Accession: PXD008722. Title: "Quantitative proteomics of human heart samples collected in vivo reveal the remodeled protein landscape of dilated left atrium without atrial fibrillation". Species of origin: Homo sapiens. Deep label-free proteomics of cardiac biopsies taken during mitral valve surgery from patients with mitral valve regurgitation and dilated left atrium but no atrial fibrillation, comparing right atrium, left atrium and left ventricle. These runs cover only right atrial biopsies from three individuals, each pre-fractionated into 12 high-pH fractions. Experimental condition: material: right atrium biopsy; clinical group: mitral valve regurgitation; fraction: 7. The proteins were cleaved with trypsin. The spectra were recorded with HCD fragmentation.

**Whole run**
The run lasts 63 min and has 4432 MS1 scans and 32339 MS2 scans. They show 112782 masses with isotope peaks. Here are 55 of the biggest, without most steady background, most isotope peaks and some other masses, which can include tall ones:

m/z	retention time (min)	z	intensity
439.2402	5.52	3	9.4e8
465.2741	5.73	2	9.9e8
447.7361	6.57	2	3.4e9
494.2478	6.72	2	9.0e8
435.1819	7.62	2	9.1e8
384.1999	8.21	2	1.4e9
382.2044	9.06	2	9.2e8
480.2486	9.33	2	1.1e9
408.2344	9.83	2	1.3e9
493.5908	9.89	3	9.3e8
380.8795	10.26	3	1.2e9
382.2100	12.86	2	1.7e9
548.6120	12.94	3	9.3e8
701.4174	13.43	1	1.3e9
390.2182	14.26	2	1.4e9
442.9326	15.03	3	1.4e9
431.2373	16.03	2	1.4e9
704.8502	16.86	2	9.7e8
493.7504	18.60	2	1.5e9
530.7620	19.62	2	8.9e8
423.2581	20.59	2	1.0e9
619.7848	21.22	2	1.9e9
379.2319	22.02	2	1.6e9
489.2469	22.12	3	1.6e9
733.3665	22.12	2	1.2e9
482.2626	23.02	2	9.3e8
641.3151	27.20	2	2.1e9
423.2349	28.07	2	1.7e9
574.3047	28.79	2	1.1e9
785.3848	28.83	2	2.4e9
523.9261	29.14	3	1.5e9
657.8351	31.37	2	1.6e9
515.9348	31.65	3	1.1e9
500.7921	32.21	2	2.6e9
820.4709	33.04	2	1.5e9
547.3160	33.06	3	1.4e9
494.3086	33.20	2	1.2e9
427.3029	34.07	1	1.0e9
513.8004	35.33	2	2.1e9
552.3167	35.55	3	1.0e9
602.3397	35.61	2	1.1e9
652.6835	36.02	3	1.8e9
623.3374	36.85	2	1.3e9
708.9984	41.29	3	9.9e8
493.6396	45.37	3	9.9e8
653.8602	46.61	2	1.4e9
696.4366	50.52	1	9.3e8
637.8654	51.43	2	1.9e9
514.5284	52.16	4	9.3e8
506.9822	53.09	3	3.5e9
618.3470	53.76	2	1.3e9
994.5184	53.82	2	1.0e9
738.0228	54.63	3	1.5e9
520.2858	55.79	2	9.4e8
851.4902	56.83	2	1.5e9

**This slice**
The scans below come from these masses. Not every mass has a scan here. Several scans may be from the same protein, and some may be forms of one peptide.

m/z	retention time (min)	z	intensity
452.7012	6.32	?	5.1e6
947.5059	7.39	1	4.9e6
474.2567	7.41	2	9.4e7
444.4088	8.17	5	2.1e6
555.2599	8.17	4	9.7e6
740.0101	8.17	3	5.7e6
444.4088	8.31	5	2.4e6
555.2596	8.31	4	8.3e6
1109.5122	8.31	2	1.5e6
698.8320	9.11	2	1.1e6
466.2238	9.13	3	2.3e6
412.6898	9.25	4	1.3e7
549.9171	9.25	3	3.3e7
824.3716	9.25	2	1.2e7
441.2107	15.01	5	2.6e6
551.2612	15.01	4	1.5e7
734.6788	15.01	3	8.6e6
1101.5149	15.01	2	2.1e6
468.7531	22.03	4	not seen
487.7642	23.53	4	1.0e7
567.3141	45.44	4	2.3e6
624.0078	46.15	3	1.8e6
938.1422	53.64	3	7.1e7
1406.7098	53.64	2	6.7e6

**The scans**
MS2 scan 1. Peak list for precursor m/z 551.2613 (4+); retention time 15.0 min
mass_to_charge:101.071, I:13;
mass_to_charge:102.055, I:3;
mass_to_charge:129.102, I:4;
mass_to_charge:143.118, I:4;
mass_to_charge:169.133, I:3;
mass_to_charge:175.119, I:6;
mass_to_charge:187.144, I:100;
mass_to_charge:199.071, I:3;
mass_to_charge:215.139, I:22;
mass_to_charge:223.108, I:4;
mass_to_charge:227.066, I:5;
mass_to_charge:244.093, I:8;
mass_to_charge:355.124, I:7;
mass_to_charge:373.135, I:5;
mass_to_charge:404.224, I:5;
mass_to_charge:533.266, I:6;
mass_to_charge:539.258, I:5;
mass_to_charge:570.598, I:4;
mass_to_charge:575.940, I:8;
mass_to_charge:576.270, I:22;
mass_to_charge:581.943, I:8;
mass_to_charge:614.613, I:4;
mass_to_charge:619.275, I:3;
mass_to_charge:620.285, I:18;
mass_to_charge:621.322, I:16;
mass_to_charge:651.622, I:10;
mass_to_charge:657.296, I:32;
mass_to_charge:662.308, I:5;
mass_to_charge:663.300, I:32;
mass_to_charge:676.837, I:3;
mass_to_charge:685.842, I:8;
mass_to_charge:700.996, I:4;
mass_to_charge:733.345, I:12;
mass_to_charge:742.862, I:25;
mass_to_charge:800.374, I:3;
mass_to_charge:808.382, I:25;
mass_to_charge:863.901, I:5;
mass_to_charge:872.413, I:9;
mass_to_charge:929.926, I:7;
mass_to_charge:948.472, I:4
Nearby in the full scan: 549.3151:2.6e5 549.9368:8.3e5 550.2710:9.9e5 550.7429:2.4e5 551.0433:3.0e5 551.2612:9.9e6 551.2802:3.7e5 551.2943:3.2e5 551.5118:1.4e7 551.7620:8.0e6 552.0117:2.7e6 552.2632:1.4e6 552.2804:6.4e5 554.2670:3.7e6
Fragment matches: 175.119 (y1 +R) | 404.224 (y3 +TQ) | 533.266 (y4 +E) | 662.308 (y5 +E) | 733.345 (y6 +A) | 948.472 (y8 +SK) | 621.322 (y10++ +HR) | 685.842 (y11++ +E) | 742.862 (y12++ +N) | 808.382 (y13++ +M) | 539.258 (y13+++) | 872.413 (y14++ +Q) | 581.943 (y14+++) | 929.926 (y15++ +D) | 620.285 (y15+++) | 663.300 (y16+++ +E) | 700.996 (y17+++ +L) | 215.139 (b2 +TL) | 676.837 (y11-H2O++) | 863.901 (y14-NH3++) | 187.144 (a2) | 244.093 (int DQ) | 355.124 (int EDQ-H2O) | 373.135 (int EDQ) | 101.071 (Imm-Q) | 102.055 (Imm-E)
Plausible peptides: {"TLEDQMNEHRSKAEETQR": 0.99}
From: Myosin-7 (MYH7, P12883)

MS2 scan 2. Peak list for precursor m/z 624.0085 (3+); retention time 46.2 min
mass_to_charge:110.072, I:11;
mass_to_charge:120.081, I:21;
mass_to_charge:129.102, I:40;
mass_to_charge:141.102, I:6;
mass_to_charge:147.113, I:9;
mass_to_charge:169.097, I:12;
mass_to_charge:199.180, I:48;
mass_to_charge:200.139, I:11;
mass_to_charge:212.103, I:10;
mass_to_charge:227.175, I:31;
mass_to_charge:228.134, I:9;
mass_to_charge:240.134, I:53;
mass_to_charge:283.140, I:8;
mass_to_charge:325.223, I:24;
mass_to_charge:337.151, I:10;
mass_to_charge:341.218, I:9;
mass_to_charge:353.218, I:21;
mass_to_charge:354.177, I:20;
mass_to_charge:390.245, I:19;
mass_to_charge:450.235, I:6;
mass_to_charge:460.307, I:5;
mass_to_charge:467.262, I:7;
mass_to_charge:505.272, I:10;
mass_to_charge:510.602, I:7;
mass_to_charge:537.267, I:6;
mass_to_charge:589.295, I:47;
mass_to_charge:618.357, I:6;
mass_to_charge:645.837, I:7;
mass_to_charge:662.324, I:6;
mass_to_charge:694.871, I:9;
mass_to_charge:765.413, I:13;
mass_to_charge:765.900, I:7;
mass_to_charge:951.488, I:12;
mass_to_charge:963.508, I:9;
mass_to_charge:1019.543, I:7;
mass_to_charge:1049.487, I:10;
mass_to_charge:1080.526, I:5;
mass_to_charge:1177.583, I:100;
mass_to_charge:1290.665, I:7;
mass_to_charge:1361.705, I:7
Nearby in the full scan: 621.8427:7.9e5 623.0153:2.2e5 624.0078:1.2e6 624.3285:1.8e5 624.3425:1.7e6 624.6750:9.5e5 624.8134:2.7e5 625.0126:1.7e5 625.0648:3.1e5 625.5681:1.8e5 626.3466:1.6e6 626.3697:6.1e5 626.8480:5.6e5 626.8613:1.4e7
Fragment matches: 147.113 (y1 +K) | 390.245 (y3 +SR) | 505.272 (y4 +D) | 618.357 (y5 +I) | 951.488 (y8 +GQ(deam)F) | 1080.526 (y9 +E) | 1177.583 (y10 +P) | 589.295 (y10++) | 1290.665 (y11 +I) | 645.837 (y11++) | 1361.705 (y12 +A) | 510.602 (y14+++ +PA) | 227.175 (b2 +IL) | 341.218 (b3 +N) | 129.102 (y1-H2O) | 199.180 (a2) | 141.102 (int PA-CO) | 169.097 (int PA) | 200.139 (int LN-CO) | 212.103 (int NP) | 228.134 (int LN) | 240.134 (int PAA) | 283.140 (int NPA) | 353.218 (int PAAI) | 354.177 (int NPAA) | 120.081 (Imm-F)
Plausible peptides: {"ILNPAAIPEGQ(deam)FIDSRK": 0.95}
From: Myosin-7 (MYH7, P12883)

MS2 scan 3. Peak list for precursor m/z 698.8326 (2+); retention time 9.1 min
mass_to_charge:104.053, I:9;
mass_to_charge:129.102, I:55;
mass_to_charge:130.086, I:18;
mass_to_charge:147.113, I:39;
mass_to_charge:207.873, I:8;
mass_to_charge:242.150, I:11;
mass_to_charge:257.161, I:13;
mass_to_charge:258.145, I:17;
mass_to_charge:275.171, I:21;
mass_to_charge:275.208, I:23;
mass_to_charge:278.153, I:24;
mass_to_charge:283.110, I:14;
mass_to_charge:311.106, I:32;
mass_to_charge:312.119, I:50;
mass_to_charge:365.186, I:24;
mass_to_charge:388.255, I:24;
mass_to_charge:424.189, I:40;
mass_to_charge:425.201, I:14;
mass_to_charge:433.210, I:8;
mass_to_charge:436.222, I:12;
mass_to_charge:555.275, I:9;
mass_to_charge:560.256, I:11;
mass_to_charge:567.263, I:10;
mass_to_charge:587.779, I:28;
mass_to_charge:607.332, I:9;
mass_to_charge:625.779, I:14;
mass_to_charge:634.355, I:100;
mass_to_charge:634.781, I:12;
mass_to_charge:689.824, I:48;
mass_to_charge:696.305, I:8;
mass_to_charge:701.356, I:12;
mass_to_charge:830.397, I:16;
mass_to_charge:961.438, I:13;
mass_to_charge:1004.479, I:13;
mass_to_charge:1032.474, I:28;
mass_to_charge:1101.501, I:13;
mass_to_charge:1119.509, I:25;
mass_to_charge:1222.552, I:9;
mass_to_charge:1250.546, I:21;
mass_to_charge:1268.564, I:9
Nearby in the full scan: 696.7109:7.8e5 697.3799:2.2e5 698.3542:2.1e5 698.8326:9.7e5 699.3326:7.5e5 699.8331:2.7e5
Fragment matches: 147.113 (y1 +K) | 278.153 (y2 +M) | 365.186 (y3 +S) | 436.222 (y4 +A) | 567.263 (y5 +M) | 696.305 (y6 +E) | 555.275 (y9++ +REK) | 701.356 (b6) | 830.397 (b7 +E) | 961.438 (b8 +M) | 1032.474 (b9 +A) | 1119.509 (b10 +S) | 560.256 (b10++) | 1250.546 (b11 +M) | 625.779 (b11++) | 129.102 (y1-H2O) | 130.086 (y1-NH3) | 1101.501 (b10-H2O) | 1004.479 (a9) | 1222.552 (a11) | 689.824 (parent-H2O++) | 258.145 (int EK) | 104.053 (Imm-M)
Plausible peptides: {"SAEREKEMASMK": 0.99}
From: Myosin-7 (MYH7, P12883)

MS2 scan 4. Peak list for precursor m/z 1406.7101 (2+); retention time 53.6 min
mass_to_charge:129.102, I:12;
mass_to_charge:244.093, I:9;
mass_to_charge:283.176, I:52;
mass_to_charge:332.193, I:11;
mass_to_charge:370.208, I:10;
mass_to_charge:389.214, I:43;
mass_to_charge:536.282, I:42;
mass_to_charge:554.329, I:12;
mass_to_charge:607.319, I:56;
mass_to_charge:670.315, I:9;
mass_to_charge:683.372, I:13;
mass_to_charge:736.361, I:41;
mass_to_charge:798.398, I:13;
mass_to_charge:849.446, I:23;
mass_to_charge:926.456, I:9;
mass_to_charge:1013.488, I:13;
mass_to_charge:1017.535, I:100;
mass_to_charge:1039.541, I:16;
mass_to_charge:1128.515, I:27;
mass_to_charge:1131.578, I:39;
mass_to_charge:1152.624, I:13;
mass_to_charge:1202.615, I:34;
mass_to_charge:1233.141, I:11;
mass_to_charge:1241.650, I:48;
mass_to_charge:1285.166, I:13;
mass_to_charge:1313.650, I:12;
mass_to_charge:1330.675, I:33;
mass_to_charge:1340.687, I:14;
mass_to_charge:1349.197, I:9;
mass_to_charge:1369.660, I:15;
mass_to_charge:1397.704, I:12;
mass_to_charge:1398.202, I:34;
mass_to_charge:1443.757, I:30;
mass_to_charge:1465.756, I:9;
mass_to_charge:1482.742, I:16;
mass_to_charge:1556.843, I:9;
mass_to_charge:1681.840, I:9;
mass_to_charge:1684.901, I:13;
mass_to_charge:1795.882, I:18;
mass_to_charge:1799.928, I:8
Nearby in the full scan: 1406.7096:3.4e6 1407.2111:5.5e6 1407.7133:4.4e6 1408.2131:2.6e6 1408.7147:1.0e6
Fragment matches: 332.193 (y3 +NAK) | 389.214 (y4 +G) | 536.282 (y5 +F) | 607.319 (y6 +A) | 736.361 (y7 +E) | 849.446 (y8 +L) | 1017.535 (y10 +PA) | 1131.578 (y11 +N) | 1202.615 (y12 +A) | 1330.675 (y13 +Q) | 1443.757 (y14 +I) | 1556.843 (y15 +I) | 1684.901 (y16 +Q) | 1799.928 (y17 +D) | 1241.650 (y24++) | 1285.166 (y25++ +S) | 1349.197 (y26++ +Q) | 244.093 (b2 +DQ) | 670.315 (b7) | 1013.488 (b10 +TLE) | 1128.515 (b11 +D) | 1369.660 (b13 +QI) | 1482.742 (b14 +I) | 1681.840 (b16 +QA) | 1795.882 (b17 +N) | 129.102 (y1-H2O) | 1313.650 (y13-NH3) | 1233.141 (y24-NH3++) | 1340.687 (y26-NH3++) | 1397.704 (parent-H2O++) | 1398.202 (parent-NH3++) | 283.176 (int PGK) | 370.208 (int SPGK) | 554.329 (int PGKGTL)
Plausible peptides: {"DQSPGKGTLEDQIIQANPALEAFGNAK": 0.99}
From: Myosin-7 (MYH7, P12883)

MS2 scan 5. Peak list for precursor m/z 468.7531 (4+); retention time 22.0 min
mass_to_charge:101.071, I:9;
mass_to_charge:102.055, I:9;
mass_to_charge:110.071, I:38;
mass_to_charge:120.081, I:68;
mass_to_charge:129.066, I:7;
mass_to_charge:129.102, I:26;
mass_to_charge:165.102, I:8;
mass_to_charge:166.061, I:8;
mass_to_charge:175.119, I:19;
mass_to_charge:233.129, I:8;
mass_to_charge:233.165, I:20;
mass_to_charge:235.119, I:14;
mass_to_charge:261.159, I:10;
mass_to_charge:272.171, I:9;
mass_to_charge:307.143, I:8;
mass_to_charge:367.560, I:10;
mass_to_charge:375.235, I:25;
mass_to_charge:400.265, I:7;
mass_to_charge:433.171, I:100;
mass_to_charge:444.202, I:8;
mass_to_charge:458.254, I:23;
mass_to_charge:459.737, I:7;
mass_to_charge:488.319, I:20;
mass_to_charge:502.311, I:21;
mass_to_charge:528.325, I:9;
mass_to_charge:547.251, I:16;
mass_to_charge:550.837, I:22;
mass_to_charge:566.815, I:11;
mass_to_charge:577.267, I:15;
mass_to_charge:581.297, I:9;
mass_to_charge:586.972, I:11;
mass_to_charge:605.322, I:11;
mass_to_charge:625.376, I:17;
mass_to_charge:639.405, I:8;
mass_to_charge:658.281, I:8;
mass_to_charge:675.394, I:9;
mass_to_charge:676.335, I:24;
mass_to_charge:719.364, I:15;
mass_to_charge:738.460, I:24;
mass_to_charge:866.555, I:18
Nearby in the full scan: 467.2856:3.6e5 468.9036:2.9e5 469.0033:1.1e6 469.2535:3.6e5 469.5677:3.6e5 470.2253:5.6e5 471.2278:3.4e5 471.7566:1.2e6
Fragment matches: 175.119 (y1 +R) | 272.171 (y2 +P) | 400.265 (y3 +K) | 528.325 (y4 +Q) | 675.394 (y5 +F) | 566.815 (y10++) | 586.972 (y15+++) | 261.159 (b2 +LF) | 233.165 (a2) | 101.071 (Imm-Q) | 110.071 (Imm-H) | 120.081 (Imm-F)
Plausible peptides: {"LFDNHLGKSANFQKPR": 0.99}
From: Myosin-7 (MYH7, P12883)
Probable co-eluting peptide: RLGMFNIQHC(cam)K (3+), giving 307.143 (y2) | 444.202 (y3) | 458.254 (b4) | 605.322 (b5) | 719.364 (b6)

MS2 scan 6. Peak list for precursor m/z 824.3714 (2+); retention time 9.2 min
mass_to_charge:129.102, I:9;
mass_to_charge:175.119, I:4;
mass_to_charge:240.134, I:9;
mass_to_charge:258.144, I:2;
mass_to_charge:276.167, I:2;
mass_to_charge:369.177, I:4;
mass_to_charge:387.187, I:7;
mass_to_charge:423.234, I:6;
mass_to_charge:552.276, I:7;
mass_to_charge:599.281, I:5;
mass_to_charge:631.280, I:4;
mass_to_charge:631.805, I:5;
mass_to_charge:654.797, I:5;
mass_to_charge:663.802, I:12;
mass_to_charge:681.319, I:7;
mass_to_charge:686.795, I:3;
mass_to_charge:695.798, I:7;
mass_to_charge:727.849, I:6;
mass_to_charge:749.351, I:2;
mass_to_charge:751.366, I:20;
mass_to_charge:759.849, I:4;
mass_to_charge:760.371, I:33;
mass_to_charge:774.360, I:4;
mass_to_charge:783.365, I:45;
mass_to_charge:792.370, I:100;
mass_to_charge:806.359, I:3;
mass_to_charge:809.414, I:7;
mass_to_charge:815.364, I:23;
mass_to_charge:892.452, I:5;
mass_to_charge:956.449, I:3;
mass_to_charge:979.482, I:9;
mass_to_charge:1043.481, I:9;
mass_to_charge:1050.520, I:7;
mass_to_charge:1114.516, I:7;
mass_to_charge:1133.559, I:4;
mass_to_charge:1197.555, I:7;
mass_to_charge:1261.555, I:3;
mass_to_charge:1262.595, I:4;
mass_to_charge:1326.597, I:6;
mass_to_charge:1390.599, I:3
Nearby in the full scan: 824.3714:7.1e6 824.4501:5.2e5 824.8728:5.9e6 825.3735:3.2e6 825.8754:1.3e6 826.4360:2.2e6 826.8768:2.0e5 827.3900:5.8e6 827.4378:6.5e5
Fragment matches: 175.119 (y1 +R) | 276.167 (y2 +T) | 423.234 (y3 +F) | 552.276 (y4 +E) | 681.319 (y5 +E) | 809.414 (y6 +K) | 956.449 (y7 +M(ox)) | 1043.481 (y8 +S) | 1114.516 (y9 +A) | 1261.555 (y10 +M(ox)) | 631.280 (y10++) | 1390.599 (y11 +E) | 695.798 (y11++) | 759.849 (y12++ +K) | 258.144 (b2 +EK) | 387.187 (b3 +E) | 686.795 (b11++) | 892.452 (y7-CH4SO) | 979.482 (y8-CH4SO) | 1050.520 (y9-CH4SO) | 1197.555 (y10-CH4SO) | 599.281 (y10-CH4SO++) | 1326.597 (y11-CH4SO) | 663.802 (y11-CH4SO++) | 727.849 (y12-CH4SO++) | 240.134 (b2-H2O) | 369.177 (b3-H2O) | 792.370 (parent-CH4SO++) | 815.364 (parent-H2O++)
Plausible peptides: {"EKEM(ox)ASM(ox)KEEFTR": 0.99}
From: Myosin-7 (MYH7, P12883)

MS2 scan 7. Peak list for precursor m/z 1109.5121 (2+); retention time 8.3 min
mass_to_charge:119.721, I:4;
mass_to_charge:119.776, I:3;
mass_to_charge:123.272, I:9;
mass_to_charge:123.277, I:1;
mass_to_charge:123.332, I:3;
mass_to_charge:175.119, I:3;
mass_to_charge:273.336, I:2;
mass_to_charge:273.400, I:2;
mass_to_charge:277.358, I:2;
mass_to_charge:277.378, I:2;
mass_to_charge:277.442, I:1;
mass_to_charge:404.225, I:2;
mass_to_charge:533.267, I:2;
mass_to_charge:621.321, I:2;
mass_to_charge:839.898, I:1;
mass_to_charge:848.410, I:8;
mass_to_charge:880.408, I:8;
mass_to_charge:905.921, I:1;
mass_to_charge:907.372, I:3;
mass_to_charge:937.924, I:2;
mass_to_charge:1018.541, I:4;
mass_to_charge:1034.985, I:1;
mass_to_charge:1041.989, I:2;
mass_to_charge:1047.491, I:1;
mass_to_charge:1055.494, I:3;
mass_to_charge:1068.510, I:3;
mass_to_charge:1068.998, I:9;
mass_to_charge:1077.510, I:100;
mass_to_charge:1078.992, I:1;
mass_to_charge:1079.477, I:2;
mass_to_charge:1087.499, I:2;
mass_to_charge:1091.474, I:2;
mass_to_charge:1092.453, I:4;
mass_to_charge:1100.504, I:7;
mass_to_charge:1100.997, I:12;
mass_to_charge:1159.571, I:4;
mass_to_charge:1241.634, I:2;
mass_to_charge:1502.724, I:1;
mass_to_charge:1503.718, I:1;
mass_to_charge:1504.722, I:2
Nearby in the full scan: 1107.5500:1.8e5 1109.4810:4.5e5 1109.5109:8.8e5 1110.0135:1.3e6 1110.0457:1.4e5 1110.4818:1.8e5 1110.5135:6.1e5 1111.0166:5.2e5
Relative to scan 1, the neutral mass is about 15.99 Da heavier. Shared peaks include scan 1's y1, y3, y4 and y10++. Shifted by that mass, divided by the ion's charge: that scan's y14++ to 880.408, y15++ to 937.924.
Fragment matches: 175.119 (y1 +R) | 404.225 (y3 +TQ) | 533.267 (y4 +E) | 1241.634 (y10) | 621.321 (y10++) | 880.408 (y14++) | 937.924 (y15++ +D) | 848.410 (y14-CH4SO++) | 905.921 (y15-CH4SO++) | 1077.510 (parent-CH4SO++) | 1100.504 (parent-H2O++) | 1100.997 (parent-NH3++)
Plausible peptides: {"TLEDQM(ox)NEHRSKAEETQR": 0.90}
From: Myosin-7 (MYH7, P12883)

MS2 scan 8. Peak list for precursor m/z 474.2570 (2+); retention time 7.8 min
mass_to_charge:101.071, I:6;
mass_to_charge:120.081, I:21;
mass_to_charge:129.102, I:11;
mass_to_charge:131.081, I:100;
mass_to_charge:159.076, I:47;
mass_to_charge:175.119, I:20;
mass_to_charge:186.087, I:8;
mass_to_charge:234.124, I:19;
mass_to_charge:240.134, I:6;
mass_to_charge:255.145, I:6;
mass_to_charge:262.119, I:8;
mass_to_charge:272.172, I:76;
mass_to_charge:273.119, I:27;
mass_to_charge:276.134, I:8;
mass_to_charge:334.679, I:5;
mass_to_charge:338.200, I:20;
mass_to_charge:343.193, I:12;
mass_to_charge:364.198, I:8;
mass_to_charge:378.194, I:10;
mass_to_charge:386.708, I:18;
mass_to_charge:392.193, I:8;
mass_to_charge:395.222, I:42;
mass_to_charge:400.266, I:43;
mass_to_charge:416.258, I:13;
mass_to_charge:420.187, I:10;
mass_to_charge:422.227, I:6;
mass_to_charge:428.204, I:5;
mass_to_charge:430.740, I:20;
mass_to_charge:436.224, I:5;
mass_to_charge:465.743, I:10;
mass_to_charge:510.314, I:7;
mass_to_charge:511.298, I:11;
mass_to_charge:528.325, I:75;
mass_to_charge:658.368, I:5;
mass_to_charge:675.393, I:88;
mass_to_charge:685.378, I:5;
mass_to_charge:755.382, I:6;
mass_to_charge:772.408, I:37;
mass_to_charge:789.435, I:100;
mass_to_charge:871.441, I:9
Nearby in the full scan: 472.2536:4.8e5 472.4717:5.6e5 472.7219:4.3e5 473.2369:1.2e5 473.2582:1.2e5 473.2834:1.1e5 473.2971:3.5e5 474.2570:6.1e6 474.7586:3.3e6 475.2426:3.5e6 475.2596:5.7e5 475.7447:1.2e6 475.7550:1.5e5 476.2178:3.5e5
Against scan 5, the neutral mass is about 924.48 Da lighter. Recurring here: scan 5's y1, y2, y3, y4 and y5.
Fragment matches: 175.119 (y1 +R) | 272.172 (y2 +P) | 400.266 (y3 +K) | 528.325 (y4 +Q) | 675.393 (y5 +F) | 338.200 (y5++) | 789.435 (y6 +N) | 395.222 (y6++) | 430.740 (y7++ +A) | 159.076 (b2 +SA) | 273.119 (b3 +N) | 420.187 (b4 +F) | 255.145 (y2-NH3) | 510.314 (y4-H2O) | 511.298 (y4-NH3) | 658.368 (y5-NH3) | 772.408 (y6-NH3) | 386.708 (y6-NH3++) | 422.227 (y7-NH3++) | 755.382 (b7-H2O) | 378.194 (b7-H2O++) | 131.081 (a2) | 392.193 (a4) | 465.743 (parent-NH3++) | 186.087 (int AN) | 234.124 (int NF-CO) | 262.119 (int NF) | 276.134 (int FQ) | 101.071 (Imm-Q) | 120.081 (Imm-F)
Plausible peptides: {"SANFQKPR": 0.99}
From: Myosin-7 (MYH7, P12883)

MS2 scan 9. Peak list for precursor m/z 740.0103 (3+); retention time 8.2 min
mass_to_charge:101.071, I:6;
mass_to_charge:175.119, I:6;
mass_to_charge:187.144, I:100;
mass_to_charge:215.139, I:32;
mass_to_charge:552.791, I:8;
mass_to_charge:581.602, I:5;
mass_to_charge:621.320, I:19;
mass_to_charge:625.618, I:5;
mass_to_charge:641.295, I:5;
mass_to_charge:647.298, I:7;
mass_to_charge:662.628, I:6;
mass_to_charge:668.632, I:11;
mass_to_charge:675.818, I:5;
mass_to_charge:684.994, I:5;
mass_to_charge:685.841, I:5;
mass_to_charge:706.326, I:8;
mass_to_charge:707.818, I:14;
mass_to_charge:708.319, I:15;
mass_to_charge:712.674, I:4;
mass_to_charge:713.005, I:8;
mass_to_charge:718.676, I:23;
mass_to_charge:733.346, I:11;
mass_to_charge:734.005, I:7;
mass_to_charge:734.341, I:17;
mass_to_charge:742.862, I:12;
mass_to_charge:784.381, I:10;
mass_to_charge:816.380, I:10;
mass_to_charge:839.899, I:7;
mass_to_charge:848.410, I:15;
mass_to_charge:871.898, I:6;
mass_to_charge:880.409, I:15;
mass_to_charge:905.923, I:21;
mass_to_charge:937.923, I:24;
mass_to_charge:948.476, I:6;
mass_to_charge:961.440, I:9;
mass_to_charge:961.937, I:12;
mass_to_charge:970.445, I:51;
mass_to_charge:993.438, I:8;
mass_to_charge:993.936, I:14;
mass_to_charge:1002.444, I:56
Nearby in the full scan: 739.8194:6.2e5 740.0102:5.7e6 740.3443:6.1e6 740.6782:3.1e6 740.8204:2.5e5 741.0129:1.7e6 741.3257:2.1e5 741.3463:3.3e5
Same neutral mass as scan 7, at another charge and at about the same time. Shared peaks include that scan's y1, y10++, y14++ and y15++.
Fragment matches: 175.119 (y1 +R) | 733.346 (y6) | 948.476 (y8 +SK) | 552.791 (y9++ +R) | 621.320 (y10++ +H) | 685.841 (y11++ +E) | 742.862 (y12++ +N) | 816.380 (y13++ +M(ox)) | 880.409 (y14++ +Q) | 937.923 (y15++ +D) | 625.618 (y15+++) | 1002.444 (y16++ +E) | 668.632 (y16+++) | 706.326 (y17+++ +L) | 215.139 (b2 +TL) | 784.381 (y13-CH4SO++) | 848.410 (y14-CH4SO++) | 871.898 (y14-NH3++) | 905.923 (y15-CH4SO++) | 970.445 (y16-CH4SO++) | 993.438 (y16-H2O++) | 993.936 (y16-NH3++) | 187.144 (a2) | 718.676 (parent-CH4SO+++) | 734.005 (parent-H2O+++) | 734.341 (parent-NH3+++) | 101.071 (Imm-Q)
Plausible peptides: {"TLEDQM(ox)NEHRSKAEETQR": 0.99}
From: Myosin-7 (MYH7, P12883)

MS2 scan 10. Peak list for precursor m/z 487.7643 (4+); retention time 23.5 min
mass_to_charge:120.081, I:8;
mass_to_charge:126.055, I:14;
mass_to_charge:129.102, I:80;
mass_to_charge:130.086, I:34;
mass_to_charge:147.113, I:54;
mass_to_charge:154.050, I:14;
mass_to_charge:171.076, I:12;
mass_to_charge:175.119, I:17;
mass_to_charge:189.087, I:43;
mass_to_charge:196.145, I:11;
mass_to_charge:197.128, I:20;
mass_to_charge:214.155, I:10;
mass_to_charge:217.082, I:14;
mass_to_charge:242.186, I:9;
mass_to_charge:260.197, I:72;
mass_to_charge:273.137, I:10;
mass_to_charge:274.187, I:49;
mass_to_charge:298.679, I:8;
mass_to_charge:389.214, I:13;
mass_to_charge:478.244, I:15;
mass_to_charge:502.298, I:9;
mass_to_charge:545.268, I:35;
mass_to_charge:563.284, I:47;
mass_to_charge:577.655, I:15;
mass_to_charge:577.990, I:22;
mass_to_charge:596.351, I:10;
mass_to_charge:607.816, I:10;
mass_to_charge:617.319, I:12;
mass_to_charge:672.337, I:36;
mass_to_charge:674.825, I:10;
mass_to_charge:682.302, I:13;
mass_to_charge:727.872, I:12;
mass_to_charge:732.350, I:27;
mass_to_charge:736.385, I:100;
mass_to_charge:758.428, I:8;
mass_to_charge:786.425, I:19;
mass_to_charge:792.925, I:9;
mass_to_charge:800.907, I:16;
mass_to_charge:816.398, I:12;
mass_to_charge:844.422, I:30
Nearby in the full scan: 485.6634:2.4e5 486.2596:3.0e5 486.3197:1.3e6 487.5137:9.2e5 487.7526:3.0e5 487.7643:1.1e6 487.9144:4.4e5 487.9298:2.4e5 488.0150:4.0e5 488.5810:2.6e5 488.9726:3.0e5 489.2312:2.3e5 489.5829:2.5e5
Fragment matches: 147.113 (y1 +K) | 260.197 (y2 +L) | 577.655 (y14+++) | 217.082 (b2 +SE) | 844.422 (b14++) | 563.284 (b14+++) | 129.102 (y1-H2O) | 130.086 (y1-NH3) | 242.186 (y2-H2O) | 792.925 (y13-H2O++) | 189.087 (a2) | 120.081 (Imm-F) | 577.990 (y14+++ 13C)
Plausible peptides: {"SEKERLEAQTRPFDLK at M+1": 0.60}
From: Myosin-7 (MYH7, P12883), if the peptide is right

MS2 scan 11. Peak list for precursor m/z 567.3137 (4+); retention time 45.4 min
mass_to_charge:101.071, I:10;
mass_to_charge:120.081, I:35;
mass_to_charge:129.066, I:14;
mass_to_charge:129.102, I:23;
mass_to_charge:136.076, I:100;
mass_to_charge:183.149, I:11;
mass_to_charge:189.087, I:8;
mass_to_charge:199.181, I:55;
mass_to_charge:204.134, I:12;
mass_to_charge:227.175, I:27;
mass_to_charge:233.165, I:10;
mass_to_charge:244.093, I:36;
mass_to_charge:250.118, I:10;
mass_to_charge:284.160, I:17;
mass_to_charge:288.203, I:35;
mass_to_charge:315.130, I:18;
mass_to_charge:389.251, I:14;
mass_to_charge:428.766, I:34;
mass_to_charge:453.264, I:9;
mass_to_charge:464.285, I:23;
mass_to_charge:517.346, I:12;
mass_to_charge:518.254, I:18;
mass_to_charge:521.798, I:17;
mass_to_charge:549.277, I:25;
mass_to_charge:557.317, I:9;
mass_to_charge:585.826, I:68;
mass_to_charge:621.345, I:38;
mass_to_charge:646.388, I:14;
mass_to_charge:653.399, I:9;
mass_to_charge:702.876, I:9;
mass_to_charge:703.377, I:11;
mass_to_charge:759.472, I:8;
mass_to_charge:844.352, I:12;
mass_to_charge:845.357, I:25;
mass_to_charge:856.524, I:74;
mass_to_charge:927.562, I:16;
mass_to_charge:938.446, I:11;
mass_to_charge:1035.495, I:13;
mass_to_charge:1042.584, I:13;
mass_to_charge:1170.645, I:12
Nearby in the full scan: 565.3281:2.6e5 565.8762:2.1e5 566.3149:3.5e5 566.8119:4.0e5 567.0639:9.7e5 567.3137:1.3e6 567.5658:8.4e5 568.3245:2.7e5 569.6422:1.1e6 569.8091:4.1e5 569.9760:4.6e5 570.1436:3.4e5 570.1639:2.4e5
Fragment matches: 204.134 (y2 +GK) | 389.251 (y4 +GK) | 517.346 (y5 +K) | 646.388 (y6 +E) | 759.472 (y7 +I) | 856.524 (y8 +P) | 428.766 (y8++) | 927.562 (y9 +A) | 464.285 (y9++) | 1042.584 (y10 +D) | 521.798 (y10++) | 557.317 (y11++ +A) | 1170.645 (y12 +G) | 585.826 (y12++) | 621.345 (y13++ +A) | 702.876 (y14++ +Y) | 227.175 (b2 +LL) | 129.102 (y1-H2O) | 199.181 (a2) | 101.071 (int AG-CO) | 129.066 (int AG) | 189.087 (int ST) | 244.093 (int GAD) | 315.130 (int AGAD) | 653.399 (int PIEKGK) | 120.081 (Imm-F) | 136.076 (Imm-Y) | 703.377 (y14++ 13C)
Plausible peptides: {"LLSTLFANYAGADAPIEKGKGK at M+2": 0.98}
From: Myosin-7 (MYH7, P12883)

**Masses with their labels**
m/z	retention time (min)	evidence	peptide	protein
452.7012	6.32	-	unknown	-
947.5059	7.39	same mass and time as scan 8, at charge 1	SANFQKPR	MYH7
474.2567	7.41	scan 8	SANFQKPR	MYH7
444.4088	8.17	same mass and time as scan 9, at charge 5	TLEDQM(ox)NEHRSKAEETQR	MYH7
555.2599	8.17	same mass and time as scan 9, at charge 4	TLEDQM(ox)NEHRSKAEETQR	MYH7
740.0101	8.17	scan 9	TLEDQM(ox)NEHRSKAEETQR	MYH7
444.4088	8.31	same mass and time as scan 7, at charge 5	TLEDQM(ox)NEHRSKAEETQR	MYH7
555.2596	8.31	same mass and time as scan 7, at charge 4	TLEDQM(ox)NEHRSKAEETQR	MYH7
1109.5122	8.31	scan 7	TLEDQM(ox)NEHRSKAEETQR	MYH7
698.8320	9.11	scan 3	SAEREKEMASMK	MYH7
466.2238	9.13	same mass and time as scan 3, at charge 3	SAEREKEMASMK	MYH7
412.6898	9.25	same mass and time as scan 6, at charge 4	EKEM(ox)ASM(ox)KEEFTR	MYH7
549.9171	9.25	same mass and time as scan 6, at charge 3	EKEM(ox)ASM(ox)KEEFTR	MYH7
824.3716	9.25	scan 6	EKEM(ox)ASM(ox)KEEFTR	MYH7
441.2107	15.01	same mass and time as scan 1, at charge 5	TLEDQMNEHRSKAEETQR	MYH7
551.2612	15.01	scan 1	TLEDQMNEHRSKAEETQR	MYH7
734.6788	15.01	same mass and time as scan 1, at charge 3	TLEDQMNEHRSKAEETQR	MYH7
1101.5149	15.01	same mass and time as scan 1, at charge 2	TLEDQMNEHRSKAEETQR	MYH7
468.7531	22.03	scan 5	LFDNHLGKSANFQKPR	MYH7
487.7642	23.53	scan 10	SEKERLEAQTRPFDLK at M+1 (uncertain)	MYH7, if the peptide is right
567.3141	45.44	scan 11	LLSTLFANYAGADAPIEKGKGK at M+2	MYH7
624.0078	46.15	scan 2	ILNPAAIPEGQ(deam)FIDSRK	MYH7
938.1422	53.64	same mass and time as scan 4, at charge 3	DQSPGKGTLEDQIIQANPALEAFGNAK	MYH7
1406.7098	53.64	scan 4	DQSPGKGTLEDQIIQANPALEAFGNAK	MYH7

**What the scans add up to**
- Scans 1, 2, 3, 4, 5, 6, 7, 8, 9 and 11: 8 peptides of Myosin-7 (MYH7, P12883). These scans cover residues 208-234, 552-567, 616-637, 724-740, 842-858 and 1251-1268 of its 1935 residues. Scan 10 may belong here too.